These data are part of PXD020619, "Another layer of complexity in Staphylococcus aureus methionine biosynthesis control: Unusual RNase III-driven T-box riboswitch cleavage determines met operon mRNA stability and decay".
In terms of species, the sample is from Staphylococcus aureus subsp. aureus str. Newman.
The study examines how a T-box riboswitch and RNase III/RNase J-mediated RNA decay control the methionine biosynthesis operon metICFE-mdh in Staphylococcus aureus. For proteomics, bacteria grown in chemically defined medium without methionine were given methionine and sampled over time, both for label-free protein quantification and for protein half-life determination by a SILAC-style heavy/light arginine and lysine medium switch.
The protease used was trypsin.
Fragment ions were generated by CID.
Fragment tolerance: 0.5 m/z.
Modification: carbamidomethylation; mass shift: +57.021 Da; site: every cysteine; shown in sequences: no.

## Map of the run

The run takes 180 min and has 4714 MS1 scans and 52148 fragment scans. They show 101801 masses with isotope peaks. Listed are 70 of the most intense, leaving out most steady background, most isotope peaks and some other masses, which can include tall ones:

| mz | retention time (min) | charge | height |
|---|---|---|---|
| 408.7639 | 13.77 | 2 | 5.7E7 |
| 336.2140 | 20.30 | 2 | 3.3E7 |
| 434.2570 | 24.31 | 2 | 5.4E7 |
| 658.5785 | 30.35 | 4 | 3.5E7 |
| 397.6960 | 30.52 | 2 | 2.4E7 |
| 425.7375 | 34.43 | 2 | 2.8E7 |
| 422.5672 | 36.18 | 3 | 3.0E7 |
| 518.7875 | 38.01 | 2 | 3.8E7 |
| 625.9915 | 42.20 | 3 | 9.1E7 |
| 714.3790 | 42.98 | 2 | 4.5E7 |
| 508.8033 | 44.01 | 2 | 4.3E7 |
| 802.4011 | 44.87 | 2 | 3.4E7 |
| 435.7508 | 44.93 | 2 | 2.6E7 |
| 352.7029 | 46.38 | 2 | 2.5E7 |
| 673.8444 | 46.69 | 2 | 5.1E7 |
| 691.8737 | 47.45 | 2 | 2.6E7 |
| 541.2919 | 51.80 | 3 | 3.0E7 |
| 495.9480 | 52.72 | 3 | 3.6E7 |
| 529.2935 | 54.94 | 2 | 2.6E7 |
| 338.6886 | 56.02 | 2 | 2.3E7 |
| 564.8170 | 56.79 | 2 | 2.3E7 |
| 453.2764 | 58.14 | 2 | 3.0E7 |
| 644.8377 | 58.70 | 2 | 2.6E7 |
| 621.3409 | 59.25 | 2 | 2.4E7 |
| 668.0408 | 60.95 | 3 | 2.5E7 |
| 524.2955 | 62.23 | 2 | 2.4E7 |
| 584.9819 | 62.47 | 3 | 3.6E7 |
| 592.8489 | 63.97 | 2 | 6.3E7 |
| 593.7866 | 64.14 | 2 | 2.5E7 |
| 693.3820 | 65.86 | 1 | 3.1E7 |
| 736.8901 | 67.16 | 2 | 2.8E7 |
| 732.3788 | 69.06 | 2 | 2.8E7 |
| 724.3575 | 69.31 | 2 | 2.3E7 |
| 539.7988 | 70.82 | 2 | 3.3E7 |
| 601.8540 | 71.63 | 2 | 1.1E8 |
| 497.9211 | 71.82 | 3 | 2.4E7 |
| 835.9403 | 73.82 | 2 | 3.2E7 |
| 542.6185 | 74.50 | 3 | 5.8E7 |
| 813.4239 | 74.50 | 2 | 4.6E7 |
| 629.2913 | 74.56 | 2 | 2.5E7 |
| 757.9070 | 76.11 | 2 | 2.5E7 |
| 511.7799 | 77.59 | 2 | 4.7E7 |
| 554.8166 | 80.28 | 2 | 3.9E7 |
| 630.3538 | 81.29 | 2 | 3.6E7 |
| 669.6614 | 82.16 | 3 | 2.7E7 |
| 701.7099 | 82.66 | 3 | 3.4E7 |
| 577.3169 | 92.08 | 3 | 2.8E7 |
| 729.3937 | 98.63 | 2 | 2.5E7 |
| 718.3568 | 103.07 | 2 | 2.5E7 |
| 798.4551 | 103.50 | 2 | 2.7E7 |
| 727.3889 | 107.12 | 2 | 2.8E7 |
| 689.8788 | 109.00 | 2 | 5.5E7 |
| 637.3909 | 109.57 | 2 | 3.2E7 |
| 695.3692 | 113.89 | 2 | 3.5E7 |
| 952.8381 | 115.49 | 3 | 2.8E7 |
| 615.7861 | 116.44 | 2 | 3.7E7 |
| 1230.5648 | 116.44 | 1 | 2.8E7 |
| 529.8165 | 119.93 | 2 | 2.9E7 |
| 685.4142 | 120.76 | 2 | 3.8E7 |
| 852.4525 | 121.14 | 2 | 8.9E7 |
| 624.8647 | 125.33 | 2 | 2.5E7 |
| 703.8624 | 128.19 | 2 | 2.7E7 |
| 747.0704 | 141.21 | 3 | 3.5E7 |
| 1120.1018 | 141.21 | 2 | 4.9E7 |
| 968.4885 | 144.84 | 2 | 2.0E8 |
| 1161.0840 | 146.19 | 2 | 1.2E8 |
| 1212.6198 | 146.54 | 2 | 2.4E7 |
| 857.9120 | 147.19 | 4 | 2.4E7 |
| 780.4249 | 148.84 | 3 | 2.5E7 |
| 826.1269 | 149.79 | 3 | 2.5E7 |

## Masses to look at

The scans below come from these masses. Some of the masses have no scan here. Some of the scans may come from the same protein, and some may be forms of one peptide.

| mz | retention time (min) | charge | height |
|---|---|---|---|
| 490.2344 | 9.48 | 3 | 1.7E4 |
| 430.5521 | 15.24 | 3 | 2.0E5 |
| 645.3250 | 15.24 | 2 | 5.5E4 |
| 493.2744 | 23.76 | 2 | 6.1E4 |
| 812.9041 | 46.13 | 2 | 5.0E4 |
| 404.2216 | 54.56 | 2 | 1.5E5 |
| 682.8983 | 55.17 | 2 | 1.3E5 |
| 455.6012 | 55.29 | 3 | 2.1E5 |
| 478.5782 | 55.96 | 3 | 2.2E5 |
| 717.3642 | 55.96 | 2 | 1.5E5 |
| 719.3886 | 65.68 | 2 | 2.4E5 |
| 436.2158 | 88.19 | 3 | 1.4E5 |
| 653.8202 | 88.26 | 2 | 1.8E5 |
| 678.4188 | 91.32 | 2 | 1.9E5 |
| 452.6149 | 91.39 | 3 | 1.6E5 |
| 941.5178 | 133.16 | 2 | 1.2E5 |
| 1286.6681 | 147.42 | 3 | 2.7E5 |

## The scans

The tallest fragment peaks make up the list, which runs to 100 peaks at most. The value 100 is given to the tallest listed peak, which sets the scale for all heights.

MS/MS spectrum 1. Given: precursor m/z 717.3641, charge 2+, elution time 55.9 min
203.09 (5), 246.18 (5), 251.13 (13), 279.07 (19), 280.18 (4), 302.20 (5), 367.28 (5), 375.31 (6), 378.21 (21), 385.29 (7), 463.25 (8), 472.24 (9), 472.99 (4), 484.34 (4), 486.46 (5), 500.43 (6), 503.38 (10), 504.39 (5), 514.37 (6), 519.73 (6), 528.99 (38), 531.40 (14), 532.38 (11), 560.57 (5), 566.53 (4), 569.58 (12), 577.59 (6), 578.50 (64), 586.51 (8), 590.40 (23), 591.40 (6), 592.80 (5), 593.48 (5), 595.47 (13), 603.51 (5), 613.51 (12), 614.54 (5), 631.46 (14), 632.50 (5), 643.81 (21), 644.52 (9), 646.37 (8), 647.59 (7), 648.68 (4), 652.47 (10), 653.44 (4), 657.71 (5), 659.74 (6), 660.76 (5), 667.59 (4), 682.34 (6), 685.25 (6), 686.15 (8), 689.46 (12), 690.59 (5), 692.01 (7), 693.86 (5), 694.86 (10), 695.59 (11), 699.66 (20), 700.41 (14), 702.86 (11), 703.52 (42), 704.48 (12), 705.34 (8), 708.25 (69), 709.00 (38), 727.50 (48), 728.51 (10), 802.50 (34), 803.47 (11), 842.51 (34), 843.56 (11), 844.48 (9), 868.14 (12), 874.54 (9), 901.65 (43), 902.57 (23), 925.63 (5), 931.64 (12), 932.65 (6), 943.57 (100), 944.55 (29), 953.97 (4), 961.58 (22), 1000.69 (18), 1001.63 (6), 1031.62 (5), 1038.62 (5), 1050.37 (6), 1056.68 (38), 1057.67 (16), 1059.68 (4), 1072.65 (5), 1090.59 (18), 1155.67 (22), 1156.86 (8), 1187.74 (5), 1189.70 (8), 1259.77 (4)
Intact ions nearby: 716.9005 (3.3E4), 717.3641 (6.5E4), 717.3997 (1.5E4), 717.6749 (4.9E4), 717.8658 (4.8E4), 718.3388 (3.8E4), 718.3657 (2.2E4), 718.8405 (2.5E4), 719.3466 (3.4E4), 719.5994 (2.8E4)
Best candidate: FMVITDHSQSLR
Reliability: high
Alternative assignments: none close
Peak assignments:
ion	m/z
a2	251.13
b2	279.07
y3	375.31
b3	378.21
y8 2+	472.24
y4	503.38
y9 2+	528.99
y10-H2O 2+	569.58
y10 2+	578.50
y5	590.40
y5 isotope	591.40
y11 2+	643.81
b6-H2O	689.46
b6-H2O isotope	690.59
prec-H2O 2+	708.25
y6	727.50
y6 isotope	728.51
y7	842.51
y7 isotope	843.56
b7	844.48
b8	931.64
b8 isotope	932.65
y8	943.57
y8 isotope	944.55
a9	1031.62
y9-H2O	1038.62
y9	1056.68
y9 isotope	1057.67
b9	1059.68
y10	1155.67
y10 isotope	1156.86
b11	1259.77

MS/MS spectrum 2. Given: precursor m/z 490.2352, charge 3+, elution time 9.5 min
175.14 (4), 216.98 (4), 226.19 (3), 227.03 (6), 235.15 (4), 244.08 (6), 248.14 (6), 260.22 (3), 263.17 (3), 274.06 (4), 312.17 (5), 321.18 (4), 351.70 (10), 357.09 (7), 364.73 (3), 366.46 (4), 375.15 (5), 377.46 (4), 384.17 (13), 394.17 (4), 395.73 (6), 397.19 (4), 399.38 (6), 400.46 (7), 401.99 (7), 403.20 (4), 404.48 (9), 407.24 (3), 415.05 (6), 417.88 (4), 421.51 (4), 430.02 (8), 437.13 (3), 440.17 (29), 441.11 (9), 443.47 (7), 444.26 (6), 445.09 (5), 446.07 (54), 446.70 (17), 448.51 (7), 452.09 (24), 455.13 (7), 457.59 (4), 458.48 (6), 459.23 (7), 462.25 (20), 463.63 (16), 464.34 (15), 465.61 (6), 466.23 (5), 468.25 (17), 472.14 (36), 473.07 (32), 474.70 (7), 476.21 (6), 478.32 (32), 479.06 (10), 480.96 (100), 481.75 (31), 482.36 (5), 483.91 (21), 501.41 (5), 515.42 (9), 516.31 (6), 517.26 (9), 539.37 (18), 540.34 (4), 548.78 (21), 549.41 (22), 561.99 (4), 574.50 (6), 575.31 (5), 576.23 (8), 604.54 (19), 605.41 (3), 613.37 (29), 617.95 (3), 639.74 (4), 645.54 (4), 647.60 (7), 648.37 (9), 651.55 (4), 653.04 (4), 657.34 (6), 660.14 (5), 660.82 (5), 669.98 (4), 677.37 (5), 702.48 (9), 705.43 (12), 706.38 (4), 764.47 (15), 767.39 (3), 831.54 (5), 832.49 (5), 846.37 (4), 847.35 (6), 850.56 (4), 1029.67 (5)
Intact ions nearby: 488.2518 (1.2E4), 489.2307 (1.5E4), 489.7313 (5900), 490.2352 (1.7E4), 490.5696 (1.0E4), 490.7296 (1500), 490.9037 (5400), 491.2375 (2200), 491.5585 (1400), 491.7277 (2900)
Best candidate: DQEHKEYVQHR
Reliability: high
Alternative assignments: none close
Peak assignments:
ion	m/z
y1	175.14
b2	244.08
y2	312.17
y5 2+	351.70
b6 2+	384.17
y3	440.17
y3 isotope	441.11
y10-H2O 3+	446.07
y10 3+	452.09
b8 2+	515.42
y4	539.37
y4 isotope	540.34
y8 2+	548.78
y9-H2O 2+	604.54
y9 2+	613.37
y5	702.48
b6	767.39
y6	831.54

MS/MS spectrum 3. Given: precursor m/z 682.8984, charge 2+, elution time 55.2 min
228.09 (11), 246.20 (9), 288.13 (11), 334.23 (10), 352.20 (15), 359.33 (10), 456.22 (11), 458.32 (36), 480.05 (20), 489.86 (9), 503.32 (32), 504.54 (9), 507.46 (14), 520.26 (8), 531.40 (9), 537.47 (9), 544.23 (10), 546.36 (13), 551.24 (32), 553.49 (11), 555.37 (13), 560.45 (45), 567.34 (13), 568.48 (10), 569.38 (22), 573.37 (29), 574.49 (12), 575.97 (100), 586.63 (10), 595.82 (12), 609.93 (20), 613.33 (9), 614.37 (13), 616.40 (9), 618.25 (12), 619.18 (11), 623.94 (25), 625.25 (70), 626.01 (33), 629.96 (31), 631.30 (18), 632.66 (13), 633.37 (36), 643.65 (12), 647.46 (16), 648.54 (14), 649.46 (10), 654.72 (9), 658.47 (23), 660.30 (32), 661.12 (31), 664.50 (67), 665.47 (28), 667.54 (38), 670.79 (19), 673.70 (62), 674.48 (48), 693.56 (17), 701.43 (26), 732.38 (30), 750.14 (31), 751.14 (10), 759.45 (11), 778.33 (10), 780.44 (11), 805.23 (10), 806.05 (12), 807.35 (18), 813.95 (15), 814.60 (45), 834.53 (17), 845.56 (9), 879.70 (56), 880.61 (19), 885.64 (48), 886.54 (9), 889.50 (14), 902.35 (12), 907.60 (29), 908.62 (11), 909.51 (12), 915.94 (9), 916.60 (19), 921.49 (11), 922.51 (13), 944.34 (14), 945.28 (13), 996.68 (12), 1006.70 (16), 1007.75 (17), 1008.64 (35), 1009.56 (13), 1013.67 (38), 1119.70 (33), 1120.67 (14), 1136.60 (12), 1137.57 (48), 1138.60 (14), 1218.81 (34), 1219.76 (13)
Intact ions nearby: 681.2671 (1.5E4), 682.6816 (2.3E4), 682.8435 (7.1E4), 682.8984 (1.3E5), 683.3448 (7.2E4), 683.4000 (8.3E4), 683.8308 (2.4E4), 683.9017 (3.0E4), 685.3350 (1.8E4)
Best candidate: DVHQAIKDVLVK
Reliability: high
Alternative assignments: none close
Peak assignments:
ion	m/z
y2	246.20
b3-H2O	334.23
b3	352.20
y3	359.33
y4	458.32
y9 2+	507.46
b5	551.24
y5-H2O	555.37
b10 2+	560.45
y5	573.37
y5 isotope	574.49
y10 2+	575.97
b6-NH3	647.46
b6	664.50
b6 isotope	665.47
prec-H2O 2+	673.70
y6	701.43
y7	814.60
y8	885.64
y8 isotope	886.54
b8-H2O	889.50
b8	907.60
b8 isotope	908.62
b9	1006.70
y9	1013.67
b10	1119.70
b10 isotope	1120.67
b11	1218.81
b11 isotope	1219.76

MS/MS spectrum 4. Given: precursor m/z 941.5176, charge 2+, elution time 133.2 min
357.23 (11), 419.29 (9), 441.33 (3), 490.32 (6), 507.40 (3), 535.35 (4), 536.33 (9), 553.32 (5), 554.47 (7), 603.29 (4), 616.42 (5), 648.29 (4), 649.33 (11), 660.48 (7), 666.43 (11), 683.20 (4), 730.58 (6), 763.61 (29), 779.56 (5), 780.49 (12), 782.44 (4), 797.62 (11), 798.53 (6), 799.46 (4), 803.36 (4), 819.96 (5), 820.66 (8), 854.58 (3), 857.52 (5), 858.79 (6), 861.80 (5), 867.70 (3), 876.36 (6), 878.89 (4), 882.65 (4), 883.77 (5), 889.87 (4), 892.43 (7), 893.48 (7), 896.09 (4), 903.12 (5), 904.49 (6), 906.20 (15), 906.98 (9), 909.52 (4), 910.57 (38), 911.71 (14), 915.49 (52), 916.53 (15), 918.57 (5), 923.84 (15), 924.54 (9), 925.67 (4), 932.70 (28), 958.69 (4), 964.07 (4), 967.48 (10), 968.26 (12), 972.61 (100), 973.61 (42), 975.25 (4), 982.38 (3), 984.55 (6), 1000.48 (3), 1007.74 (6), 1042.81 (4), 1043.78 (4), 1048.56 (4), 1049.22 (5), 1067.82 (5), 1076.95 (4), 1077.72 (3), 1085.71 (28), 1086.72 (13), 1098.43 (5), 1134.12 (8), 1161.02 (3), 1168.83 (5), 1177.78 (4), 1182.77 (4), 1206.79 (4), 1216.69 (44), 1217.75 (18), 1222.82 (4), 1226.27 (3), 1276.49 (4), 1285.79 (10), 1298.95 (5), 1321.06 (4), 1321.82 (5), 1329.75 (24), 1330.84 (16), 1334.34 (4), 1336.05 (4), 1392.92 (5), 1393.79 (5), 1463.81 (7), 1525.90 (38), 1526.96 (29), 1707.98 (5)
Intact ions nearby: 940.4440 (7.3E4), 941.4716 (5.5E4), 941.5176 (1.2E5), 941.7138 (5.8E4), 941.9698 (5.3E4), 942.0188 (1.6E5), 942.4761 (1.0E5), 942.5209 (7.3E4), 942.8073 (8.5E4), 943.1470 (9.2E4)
Best candidate: QDIPVIMIGPGTGIAPFR
Reliability: high
Alternative assignments: none close
Peak assignments:
ion	m/z
b3	357.23
y3	419.29
y4	490.32
b5-H2O	535.35
b5-NH3	536.33
b5	553.32
b6-NH3	649.33
y6	660.48
b6	666.43
y15 2+	763.61
b7-H2O	779.56
b7-NH3	780.49
b7	797.62
b7 isotope	798.53
a8	882.65
b8-NH3	893.48
b8	910.57
b8 isotope	911.71
y9	915.49
y9 isotope	916.53
prec-H2O 2+	932.70
b9	967.48
y10	972.61
y10 isotope	973.61
y11	1085.71
y11 isotope	1086.72
y12	1216.69
y12 isotope	1217.75
b12	1222.82
y13	1329.75
y13 isotope	1330.84
b14	1392.92
b14 isotope	1393.79
b15	1463.81
y15	1525.90
y15 isotope	1526.96
b17	1707.98

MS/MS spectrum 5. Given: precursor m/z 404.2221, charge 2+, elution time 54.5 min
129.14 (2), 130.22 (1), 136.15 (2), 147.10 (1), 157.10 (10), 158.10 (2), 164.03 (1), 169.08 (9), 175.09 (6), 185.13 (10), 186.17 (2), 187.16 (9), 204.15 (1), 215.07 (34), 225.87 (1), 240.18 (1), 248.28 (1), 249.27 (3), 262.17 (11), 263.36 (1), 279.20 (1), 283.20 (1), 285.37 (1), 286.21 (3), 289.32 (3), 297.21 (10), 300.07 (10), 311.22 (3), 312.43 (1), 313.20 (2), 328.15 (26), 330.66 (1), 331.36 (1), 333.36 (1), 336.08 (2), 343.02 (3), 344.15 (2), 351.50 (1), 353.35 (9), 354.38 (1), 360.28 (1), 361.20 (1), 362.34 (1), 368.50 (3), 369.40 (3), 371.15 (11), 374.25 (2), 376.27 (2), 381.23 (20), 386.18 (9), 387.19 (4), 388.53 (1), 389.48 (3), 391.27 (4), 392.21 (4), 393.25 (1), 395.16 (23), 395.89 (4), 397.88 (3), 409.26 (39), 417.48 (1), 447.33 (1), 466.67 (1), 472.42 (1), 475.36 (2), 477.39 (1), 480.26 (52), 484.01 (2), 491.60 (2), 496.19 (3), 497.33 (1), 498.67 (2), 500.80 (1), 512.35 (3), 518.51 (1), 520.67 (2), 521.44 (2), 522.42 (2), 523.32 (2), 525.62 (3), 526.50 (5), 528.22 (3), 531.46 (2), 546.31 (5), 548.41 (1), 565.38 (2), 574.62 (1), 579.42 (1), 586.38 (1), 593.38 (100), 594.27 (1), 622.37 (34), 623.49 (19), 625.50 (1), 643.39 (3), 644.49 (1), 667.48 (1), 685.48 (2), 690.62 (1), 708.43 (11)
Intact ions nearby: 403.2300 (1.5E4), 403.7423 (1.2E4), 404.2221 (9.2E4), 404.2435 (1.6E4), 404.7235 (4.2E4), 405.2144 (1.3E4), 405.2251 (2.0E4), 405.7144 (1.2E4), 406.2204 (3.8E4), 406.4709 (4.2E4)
Best candidate: VDLAFSR
Reliability: high
Alternative assignments: none close
Peak assignments:
ion	m/z
y1-H2O	157.10
y1	175.09
a2	187.16
b2	215.07
y2	262.17
y5 2+	297.21
a3	300.07
b3	328.15
b4-H2O	381.23
y3-H2O	391.27
y3-NH3	392.21
y3-NH3 isotope	393.25
prec-H2O 2+	395.16
y3	409.26
y4	480.26
b5-H2O	528.22
b5	546.31
y5	593.38
y5 isotope	594.27
y6	708.43

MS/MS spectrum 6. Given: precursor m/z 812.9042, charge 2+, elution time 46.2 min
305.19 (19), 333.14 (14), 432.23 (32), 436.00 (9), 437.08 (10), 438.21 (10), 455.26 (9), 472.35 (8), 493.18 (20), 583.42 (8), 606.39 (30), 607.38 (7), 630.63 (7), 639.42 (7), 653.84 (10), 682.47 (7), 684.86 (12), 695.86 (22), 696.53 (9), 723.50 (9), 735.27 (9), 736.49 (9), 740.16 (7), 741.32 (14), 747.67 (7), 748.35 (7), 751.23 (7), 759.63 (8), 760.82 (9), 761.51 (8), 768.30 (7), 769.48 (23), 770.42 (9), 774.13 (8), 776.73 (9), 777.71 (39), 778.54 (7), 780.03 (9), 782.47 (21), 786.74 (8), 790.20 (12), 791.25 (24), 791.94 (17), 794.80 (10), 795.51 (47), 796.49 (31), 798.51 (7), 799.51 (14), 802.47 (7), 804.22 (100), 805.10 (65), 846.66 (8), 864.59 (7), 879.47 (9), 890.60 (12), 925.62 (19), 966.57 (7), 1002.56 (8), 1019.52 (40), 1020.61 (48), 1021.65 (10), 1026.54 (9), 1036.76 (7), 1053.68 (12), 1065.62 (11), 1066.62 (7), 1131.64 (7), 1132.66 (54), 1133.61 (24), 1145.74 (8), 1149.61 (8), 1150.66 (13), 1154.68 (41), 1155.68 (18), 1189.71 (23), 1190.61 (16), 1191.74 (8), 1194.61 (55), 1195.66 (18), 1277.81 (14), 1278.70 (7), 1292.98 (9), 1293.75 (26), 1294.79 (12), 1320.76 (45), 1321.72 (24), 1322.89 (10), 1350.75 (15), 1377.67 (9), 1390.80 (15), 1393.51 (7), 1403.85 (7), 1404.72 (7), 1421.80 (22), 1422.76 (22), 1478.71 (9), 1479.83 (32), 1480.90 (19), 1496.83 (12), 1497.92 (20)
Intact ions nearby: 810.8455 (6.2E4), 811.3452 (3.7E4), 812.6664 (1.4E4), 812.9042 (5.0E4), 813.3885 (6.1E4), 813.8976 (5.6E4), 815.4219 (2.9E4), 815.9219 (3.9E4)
Best candidate: AYLQEREELGMTGK
Reliability: high
Alternative assignments: none close
Peak assignments:
ion	m/z
y3	305.19
y6	606.39
y6 isotope	607.38
y11 2+	639.42
b6	761.51
y13 2+	777.71
prec-H2O 2+	804.22
y8	864.59
b7	890.60
b8	1019.52
y9	1020.61
y9 isotope	1021.65
y10-H2O	1131.64
b9	1132.66
b9 isotope	1133.61
y10	1149.61
b10	1189.71
b10 isotope	1190.61
y11	1277.81
y11 isotope	1278.70
b11	1320.76
b11 isotope	1321.72
y12	1390.80
b12-H2O	1403.85
b12-NH3	1404.72
b12	1421.80
b12 isotope	1422.76
b13	1478.71

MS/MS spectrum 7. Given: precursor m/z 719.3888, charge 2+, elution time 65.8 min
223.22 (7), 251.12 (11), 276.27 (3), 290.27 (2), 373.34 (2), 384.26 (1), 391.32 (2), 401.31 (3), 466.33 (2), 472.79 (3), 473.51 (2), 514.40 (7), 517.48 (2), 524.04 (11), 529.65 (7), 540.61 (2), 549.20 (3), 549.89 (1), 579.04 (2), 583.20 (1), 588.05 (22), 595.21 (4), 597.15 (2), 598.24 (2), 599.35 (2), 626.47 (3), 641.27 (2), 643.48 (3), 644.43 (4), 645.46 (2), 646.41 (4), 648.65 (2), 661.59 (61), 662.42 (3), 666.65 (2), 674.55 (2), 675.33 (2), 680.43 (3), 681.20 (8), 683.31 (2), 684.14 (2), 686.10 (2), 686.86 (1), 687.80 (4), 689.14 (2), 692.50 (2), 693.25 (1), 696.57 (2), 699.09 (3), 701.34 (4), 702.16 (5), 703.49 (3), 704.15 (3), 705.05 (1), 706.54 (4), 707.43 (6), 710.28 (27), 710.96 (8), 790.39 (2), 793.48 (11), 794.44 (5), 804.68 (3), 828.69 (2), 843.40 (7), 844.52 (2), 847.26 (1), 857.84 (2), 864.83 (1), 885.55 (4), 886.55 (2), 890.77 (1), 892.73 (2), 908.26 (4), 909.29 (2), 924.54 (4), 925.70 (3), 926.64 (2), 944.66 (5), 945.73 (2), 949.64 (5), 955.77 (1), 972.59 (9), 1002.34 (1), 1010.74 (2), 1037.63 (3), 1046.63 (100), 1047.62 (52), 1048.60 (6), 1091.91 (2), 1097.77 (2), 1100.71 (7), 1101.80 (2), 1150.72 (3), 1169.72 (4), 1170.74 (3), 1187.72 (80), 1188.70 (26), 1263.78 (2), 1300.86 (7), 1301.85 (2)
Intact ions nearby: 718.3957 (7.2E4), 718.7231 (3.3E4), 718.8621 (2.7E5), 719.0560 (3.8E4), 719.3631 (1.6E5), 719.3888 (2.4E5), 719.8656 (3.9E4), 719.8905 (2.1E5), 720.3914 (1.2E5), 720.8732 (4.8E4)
Best candidate: HISQEEAELLLR
Reliability: high
Alternative assignments: none close
Peak assignments:
ion	m/z
a2	223.22
b2	251.12
y3	401.31
y4	514.40
b5	595.21
y5-NH3	626.47
y5	643.48
b6-NH3	707.43
prec-H2O 2+	710.28
y7	843.40
y7 isotope	844.52
b8	924.54
b8 isotope	925.70
y8	972.59
b9	1037.63
y9	1100.71
y9 isotope	1101.80
b10	1150.72
y10-H2O	1169.72
y10	1187.72
y10 isotope	1188.70
b11	1263.78
y11	1300.86
y11 isotope	1301.85

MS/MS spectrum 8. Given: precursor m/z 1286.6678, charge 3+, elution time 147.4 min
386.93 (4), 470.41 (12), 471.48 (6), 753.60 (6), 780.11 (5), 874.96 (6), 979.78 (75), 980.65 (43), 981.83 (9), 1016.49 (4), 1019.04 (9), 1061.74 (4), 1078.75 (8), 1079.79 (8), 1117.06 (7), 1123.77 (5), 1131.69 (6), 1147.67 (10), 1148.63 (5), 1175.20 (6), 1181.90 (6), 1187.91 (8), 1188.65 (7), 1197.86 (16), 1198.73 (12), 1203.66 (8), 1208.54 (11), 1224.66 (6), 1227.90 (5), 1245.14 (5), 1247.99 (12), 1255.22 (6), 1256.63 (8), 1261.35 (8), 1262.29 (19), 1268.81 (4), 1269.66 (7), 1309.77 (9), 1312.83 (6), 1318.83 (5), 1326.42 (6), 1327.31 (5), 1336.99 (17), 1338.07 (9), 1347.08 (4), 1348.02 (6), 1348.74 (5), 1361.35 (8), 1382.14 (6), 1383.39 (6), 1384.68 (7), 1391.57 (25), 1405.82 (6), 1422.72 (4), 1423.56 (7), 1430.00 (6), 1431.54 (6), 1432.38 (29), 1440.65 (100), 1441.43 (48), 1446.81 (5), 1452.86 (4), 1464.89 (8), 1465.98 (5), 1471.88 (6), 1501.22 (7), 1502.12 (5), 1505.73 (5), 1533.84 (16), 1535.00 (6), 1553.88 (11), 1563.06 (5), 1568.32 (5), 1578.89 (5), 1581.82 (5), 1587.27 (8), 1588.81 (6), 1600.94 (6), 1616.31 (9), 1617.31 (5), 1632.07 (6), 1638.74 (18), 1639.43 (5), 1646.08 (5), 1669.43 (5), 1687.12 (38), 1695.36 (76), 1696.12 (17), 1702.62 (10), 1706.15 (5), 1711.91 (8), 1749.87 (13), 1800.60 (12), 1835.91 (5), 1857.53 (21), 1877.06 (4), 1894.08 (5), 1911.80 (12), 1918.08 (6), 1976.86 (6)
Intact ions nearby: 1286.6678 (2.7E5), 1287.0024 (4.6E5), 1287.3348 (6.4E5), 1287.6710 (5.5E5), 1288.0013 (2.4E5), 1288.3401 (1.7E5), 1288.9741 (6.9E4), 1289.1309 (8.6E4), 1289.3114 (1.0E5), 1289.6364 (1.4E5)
Best candidate: GVAEVINDYRETGESQYLQQLQEEVPEGLIPLLK
Reliability: fairly high
Alternative assignments: none close
Peak assignments:
ion	m/z
y4	470.41
y7	753.60
y9	979.78
y9 isotope	980.65
y10-NH3	1061.74
y10	1078.75
b21 2+	1197.86
y21 2+	1227.90
y12-H2O	1318.83
b23 2+	1326.42
y12	1336.99
y12 isotope	1338.07
b25 2+	1440.65
y13	1464.89
y13 isotope	1465.98
b14	1533.84
b14 isotope	1535.00
b28 2+	1581.82
b29 2+	1638.74
y15	1706.15
b17	1911.80

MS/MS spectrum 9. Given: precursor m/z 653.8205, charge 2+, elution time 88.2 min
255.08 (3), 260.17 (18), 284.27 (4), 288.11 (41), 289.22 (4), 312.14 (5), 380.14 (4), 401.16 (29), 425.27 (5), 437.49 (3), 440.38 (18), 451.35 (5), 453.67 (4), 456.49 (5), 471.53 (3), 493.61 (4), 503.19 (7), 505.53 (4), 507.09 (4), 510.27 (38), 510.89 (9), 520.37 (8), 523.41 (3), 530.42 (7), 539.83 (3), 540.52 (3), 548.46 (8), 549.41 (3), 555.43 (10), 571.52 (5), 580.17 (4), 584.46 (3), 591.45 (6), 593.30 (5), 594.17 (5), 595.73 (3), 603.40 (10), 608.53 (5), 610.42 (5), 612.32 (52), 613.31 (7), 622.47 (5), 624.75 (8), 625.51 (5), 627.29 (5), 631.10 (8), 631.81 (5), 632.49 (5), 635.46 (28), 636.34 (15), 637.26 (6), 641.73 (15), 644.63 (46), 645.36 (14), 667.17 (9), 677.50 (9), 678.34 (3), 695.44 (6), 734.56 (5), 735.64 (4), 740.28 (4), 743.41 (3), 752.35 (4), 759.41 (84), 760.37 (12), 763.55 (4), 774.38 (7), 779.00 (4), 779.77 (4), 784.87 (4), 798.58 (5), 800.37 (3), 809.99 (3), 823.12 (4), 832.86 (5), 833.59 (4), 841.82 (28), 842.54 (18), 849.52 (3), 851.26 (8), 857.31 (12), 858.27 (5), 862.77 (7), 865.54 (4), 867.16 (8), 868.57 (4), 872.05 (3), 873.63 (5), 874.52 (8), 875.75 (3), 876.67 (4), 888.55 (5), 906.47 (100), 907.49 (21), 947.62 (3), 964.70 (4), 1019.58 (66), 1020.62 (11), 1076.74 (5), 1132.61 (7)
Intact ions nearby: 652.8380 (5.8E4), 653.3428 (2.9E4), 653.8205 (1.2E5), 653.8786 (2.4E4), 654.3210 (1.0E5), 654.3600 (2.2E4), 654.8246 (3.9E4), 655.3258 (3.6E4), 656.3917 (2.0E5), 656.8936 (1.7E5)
Best candidate: TWLFFGDQHR
Reliability: high
Alternative assignments: none close
Peak assignments:
ion	m/z
a2	260.17
b2	288.11
y2	312.14
b3	401.16
y3	440.38
y8 2+	510.27
a4	520.37
b4-H2O	530.42
b4	548.46
b4 isotope	549.41
y4	555.43
y9 2+	603.40
y5	612.32
y5 isotope	613.31
prec-H2O 2+	644.63
b5-H2O	677.50
b5-H2O isotope	678.34
b5	695.44
b6	752.35
y6	759.41
y6 isotope	760.37
b7-H2O	849.52
y7-H2O	888.55
y7	906.47
y7 isotope	907.49
y8	1019.58
y8 isotope	1020.62
b9	1132.61

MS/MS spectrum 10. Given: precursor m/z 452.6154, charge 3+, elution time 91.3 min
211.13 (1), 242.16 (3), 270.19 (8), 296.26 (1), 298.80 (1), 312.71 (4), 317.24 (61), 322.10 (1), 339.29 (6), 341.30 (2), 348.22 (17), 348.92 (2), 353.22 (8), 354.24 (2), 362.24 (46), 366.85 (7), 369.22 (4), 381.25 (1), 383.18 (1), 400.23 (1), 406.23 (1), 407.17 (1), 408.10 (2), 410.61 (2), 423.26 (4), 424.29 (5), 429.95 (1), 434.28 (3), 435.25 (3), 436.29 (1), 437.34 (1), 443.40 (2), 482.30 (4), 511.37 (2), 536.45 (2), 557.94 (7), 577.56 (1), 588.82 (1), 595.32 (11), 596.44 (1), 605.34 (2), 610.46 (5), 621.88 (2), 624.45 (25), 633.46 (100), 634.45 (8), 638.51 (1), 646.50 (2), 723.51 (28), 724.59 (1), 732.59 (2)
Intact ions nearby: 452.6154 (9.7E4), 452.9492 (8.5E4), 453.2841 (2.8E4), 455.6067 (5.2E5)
Best candidate: IKPGDIVPIYLK
Reliability: high
Alternative assignments: none close
Peak assignments:
ion	m/z
b6 2+	312.71
y5 2+	317.24
b3	339.29
b7-H2O 2+	353.22
b7 2+	362.24
y6 2+	366.85
y3	423.26
y4	536.45
y10 2+	557.94
b6	624.45
y5	633.46
y5 isotope	634.45
b7	723.51
b7 isotope	724.59

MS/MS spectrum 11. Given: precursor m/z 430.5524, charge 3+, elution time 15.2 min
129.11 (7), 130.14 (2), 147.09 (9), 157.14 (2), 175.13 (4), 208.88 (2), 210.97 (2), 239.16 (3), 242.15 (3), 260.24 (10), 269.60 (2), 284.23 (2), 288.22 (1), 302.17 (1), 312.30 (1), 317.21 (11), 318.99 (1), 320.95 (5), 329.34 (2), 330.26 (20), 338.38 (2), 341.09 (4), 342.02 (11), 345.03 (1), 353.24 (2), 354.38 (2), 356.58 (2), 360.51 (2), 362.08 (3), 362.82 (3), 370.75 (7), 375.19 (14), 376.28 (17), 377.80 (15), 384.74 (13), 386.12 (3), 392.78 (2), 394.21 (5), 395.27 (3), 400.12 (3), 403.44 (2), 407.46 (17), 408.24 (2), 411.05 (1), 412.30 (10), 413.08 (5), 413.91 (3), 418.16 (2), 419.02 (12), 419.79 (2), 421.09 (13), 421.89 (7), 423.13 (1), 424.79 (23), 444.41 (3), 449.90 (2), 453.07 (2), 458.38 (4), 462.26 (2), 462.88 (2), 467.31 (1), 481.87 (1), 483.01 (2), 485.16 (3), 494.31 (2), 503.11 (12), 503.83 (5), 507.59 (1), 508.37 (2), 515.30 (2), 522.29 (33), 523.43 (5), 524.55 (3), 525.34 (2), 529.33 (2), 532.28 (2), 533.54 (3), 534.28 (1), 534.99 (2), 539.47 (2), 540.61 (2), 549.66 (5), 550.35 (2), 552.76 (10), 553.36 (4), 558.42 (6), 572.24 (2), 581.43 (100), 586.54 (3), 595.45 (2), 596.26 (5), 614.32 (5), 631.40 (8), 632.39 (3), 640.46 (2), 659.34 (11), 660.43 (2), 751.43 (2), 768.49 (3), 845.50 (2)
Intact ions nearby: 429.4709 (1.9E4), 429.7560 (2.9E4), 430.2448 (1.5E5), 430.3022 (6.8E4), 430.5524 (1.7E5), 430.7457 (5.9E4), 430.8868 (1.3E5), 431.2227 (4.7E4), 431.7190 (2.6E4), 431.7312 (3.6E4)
Best candidate: KGVCSVHFAER
Reliability: high
Alternative assignments: none close
Peak assignments:
ion	m/z
y1	175.13
y5 2+	330.26
y3	375.19
b7 2+	384.74
prec-H2O 3+	424.79
b8 2+	458.38
y8 2+	503.11
y4	522.29
y4 isotope	523.43
y9 2+	552.76
b10 2+	558.42
y10 2+	581.43
b6	631.40
b6 isotope	632.39
y5	659.34
y5 isotope	660.43
b7	768.49

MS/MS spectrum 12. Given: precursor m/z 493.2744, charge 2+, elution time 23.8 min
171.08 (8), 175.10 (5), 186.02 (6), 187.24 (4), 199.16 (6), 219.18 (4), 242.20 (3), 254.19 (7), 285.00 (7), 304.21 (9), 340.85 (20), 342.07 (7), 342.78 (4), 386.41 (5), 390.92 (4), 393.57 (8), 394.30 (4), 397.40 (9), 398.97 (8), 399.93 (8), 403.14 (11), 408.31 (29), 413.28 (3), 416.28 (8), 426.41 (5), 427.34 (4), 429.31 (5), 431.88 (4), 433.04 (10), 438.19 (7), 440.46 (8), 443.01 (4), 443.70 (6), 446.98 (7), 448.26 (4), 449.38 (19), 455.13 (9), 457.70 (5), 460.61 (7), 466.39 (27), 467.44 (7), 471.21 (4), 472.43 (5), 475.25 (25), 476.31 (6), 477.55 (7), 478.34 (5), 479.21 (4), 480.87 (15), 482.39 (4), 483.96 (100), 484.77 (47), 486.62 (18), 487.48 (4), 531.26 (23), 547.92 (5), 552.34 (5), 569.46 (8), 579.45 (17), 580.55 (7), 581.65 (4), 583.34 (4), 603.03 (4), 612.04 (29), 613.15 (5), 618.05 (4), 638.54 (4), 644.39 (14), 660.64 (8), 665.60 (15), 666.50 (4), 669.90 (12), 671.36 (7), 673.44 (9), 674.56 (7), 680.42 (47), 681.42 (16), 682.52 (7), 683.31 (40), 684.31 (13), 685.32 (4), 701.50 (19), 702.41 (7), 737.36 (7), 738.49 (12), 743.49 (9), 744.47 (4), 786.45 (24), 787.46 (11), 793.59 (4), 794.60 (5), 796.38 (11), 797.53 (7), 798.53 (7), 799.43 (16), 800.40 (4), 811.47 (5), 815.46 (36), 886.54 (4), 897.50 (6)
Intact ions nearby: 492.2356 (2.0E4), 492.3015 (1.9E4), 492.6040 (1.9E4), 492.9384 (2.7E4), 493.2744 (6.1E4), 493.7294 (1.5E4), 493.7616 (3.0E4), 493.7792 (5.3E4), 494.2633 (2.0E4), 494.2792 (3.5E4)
Best candidate: VANGLQVER
Reliability: high
Alternative assignments: none close
Peak assignments:
ion	m/z
b2	171.08
y1	175.10
y2	304.21
y3	403.14
y7 2+	408.31
b5	455.13
prec-H2O 2+	483.96
y4	531.26
b6	583.34
y5	644.39
y6	701.50
y6 isotope	702.41
b8	811.47
y7	815.46
y8	886.54

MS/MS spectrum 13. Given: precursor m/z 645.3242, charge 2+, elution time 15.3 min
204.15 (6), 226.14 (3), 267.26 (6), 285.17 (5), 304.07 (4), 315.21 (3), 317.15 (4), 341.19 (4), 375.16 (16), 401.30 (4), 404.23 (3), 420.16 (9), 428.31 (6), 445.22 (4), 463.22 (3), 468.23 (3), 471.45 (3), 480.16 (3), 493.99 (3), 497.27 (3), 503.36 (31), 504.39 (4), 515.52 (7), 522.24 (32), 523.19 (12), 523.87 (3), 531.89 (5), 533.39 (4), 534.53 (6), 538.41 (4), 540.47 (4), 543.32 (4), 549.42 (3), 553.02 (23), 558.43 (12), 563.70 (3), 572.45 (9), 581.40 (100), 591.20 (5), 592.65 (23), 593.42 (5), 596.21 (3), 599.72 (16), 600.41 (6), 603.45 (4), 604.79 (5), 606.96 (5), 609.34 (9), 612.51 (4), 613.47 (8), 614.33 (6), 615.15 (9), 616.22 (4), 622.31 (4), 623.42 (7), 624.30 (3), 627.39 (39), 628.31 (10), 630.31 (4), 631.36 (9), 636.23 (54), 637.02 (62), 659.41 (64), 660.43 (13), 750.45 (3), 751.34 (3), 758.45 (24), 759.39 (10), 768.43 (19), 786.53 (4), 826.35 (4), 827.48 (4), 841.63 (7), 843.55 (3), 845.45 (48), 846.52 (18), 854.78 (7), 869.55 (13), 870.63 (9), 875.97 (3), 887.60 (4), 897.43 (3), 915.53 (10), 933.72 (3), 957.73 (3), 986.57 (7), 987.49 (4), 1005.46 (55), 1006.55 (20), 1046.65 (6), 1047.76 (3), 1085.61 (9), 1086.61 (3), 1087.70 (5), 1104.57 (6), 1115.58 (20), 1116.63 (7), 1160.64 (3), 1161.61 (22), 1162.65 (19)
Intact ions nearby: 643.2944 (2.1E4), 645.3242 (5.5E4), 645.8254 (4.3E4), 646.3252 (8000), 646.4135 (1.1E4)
Same neutral mass as scan 11, in a different charge state and at about the same time. Shared peaks include scan 11's b7, b10 2+, y3, y4, y5, y8 2+, y9 2+ and y10 2+.
Best candidate: KGVCSVHFAER
Reliability: high
Alternative assignments: none close
Peak assignments:
ion	m/z
b3-H2O	267.26
b3	285.17
y3	375.16
b4-NH3	428.31
b4	445.22
y8 2+	503.36
y4	522.24
y4 isotope	523.19
y9 2+	553.02
b10 2+	558.43
y10-H2O 2+	572.45
y10 2+	581.40
b6	631.36
prec-H2O 2+	636.23
y5	659.41
y5 isotope	660.43
b7-H2O	750.45
y6	758.45
y6 isotope	759.39
b7	768.43
y7-H2O	827.48
y7	845.45
y7 isotope	846.52
b8-H2O	897.43
b8	915.53
b9	986.57
y8	1005.46
y8 isotope	1006.55
y9	1104.57
b10	1115.58
b10 isotope	1116.63
y10	1161.61
y10 isotope	1162.65

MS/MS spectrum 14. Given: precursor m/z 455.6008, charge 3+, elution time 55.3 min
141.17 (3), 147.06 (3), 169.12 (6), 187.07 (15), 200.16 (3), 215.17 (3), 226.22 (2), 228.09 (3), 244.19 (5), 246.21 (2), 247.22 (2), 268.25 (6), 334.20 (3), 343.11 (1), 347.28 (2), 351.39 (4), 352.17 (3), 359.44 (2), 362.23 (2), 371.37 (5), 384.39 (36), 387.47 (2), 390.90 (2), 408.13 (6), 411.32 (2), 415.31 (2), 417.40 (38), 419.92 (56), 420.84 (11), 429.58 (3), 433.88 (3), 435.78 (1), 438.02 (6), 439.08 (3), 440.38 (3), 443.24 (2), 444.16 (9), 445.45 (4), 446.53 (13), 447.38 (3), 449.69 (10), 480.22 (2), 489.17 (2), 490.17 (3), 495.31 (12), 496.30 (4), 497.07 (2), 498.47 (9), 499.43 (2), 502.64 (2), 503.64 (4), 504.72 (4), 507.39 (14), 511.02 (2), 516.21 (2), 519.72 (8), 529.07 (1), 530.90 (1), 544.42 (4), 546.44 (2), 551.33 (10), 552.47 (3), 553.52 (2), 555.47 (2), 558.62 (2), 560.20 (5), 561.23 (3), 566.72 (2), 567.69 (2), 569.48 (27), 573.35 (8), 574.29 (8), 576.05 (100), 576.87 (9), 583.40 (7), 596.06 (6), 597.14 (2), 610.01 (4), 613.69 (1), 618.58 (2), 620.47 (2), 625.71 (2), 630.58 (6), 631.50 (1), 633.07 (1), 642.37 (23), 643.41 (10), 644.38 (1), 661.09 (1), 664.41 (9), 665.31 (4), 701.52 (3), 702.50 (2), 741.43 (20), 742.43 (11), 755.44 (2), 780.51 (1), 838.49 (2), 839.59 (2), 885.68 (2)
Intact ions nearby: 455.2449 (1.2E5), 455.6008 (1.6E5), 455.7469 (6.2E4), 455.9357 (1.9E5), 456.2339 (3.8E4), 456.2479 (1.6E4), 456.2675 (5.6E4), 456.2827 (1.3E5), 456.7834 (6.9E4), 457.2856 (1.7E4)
The same neutral mass as scan 3, in a different charge state and at about the same time. Shared peaks include that scan's b5, b6, y2, y5, y6, y8, y9 2+ and y10 2+.
Best candidate: DVHQAIKDVLVK
Reliability: high
Alternative assignments: none close
Peak assignments:
ion	m/z
y1	147.06
a2	187.07
b2	215.17
y2	246.21
b3-H2O	334.20
y6 2+	351.39
y10 3+	384.39
y11 3+	417.40
prec-H2O 3+	449.69
y9-H2O 2+	498.47
y9 2+	507.39
b5	551.33
b5 isotope	552.47
y5	573.35
y10 2+	576.05
b6	664.41
b6 isotope	665.31
y6	701.52
y6 isotope	702.50
y8	885.68

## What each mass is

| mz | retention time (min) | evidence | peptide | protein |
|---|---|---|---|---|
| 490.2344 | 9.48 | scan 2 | DQEHKEYVQHR | assimilatory sulfite reductase (NADPH) (A0A0H3KFA9) |
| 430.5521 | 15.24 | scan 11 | KGVCSVHFAER | assimilatory sulfite reductase (NADPH) (A0A0H3KFA9) |
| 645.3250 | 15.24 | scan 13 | KGVCSVHFAER | assimilatory sulfite reductase (NADPH) (A0A0H3KFA9) |
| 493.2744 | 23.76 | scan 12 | VANGLQVER | rpoD |
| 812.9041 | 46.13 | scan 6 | AYLQEREELGMTGK | assimilatory sulfite reductase (NADPH) (A0A0H3KFA9) |
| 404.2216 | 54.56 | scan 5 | VDLAFSR | assimilatory sulfite reductase (NADPH) (A0A0H3KFA9) |
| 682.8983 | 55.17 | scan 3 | DVHQAIKDVLVK | assimilatory sulfite reductase (NADPH) (A0A0H3KFA9) |
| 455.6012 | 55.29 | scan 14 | DVHQAIKDVLVK | assimilatory sulfite reductase (NADPH) (A0A0H3KFA9) |
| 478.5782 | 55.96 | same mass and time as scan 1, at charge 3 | FMVITDHSQSLR | rpoD |
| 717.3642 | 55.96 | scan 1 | FMVITDHSQSLR | rpoD |
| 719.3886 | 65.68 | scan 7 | HISQEEAELLLR | assimilatory sulfite reductase (NADPH) (A0A0H3KFA9) |
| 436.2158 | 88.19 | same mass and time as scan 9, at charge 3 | TWLFFGDQHR | assimilatory sulfite reductase (NADPH) (A0A0H3KFA9) |
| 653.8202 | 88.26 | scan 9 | TWLFFGDQHR | assimilatory sulfite reductase (NADPH) (A0A0H3KFA9) |
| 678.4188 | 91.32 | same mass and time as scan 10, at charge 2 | IKPGDIVPIYLK | assimilatory sulfite reductase (NADPH) (A0A0H3KFA9) |
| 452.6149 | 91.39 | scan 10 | IKPGDIVPIYLK | assimilatory sulfite reductase (NADPH) (A0A0H3KFA9) |
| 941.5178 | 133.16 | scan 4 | QDIPVIMIGPGTGIAPFR | assimilatory sulfite reductase (NADPH) (A0A0H3KFA9) |
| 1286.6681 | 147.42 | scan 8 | GVAEVINDYRETGESQYLQQLQEEVPEGLIPLLK | rpoD |

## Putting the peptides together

- Scans 1, 8 and 12: 3 peptides of DNA polymerase beta (rpoD, A0A0H3KFV8). These scans cover residues 59-92 and 363-383 of its 570 residues.
- Scans 2, 3, 4, 5, 6, 7, 9, 10, 11, 13 and 14: 9 peptides of assimilatory sulfite reductase (NADPH) (NWMN_2518, A0A0H3KFA9). These scans cover residues 445-467, 478-519, 541-558, 588-599 and 602-613 of its 626 residues.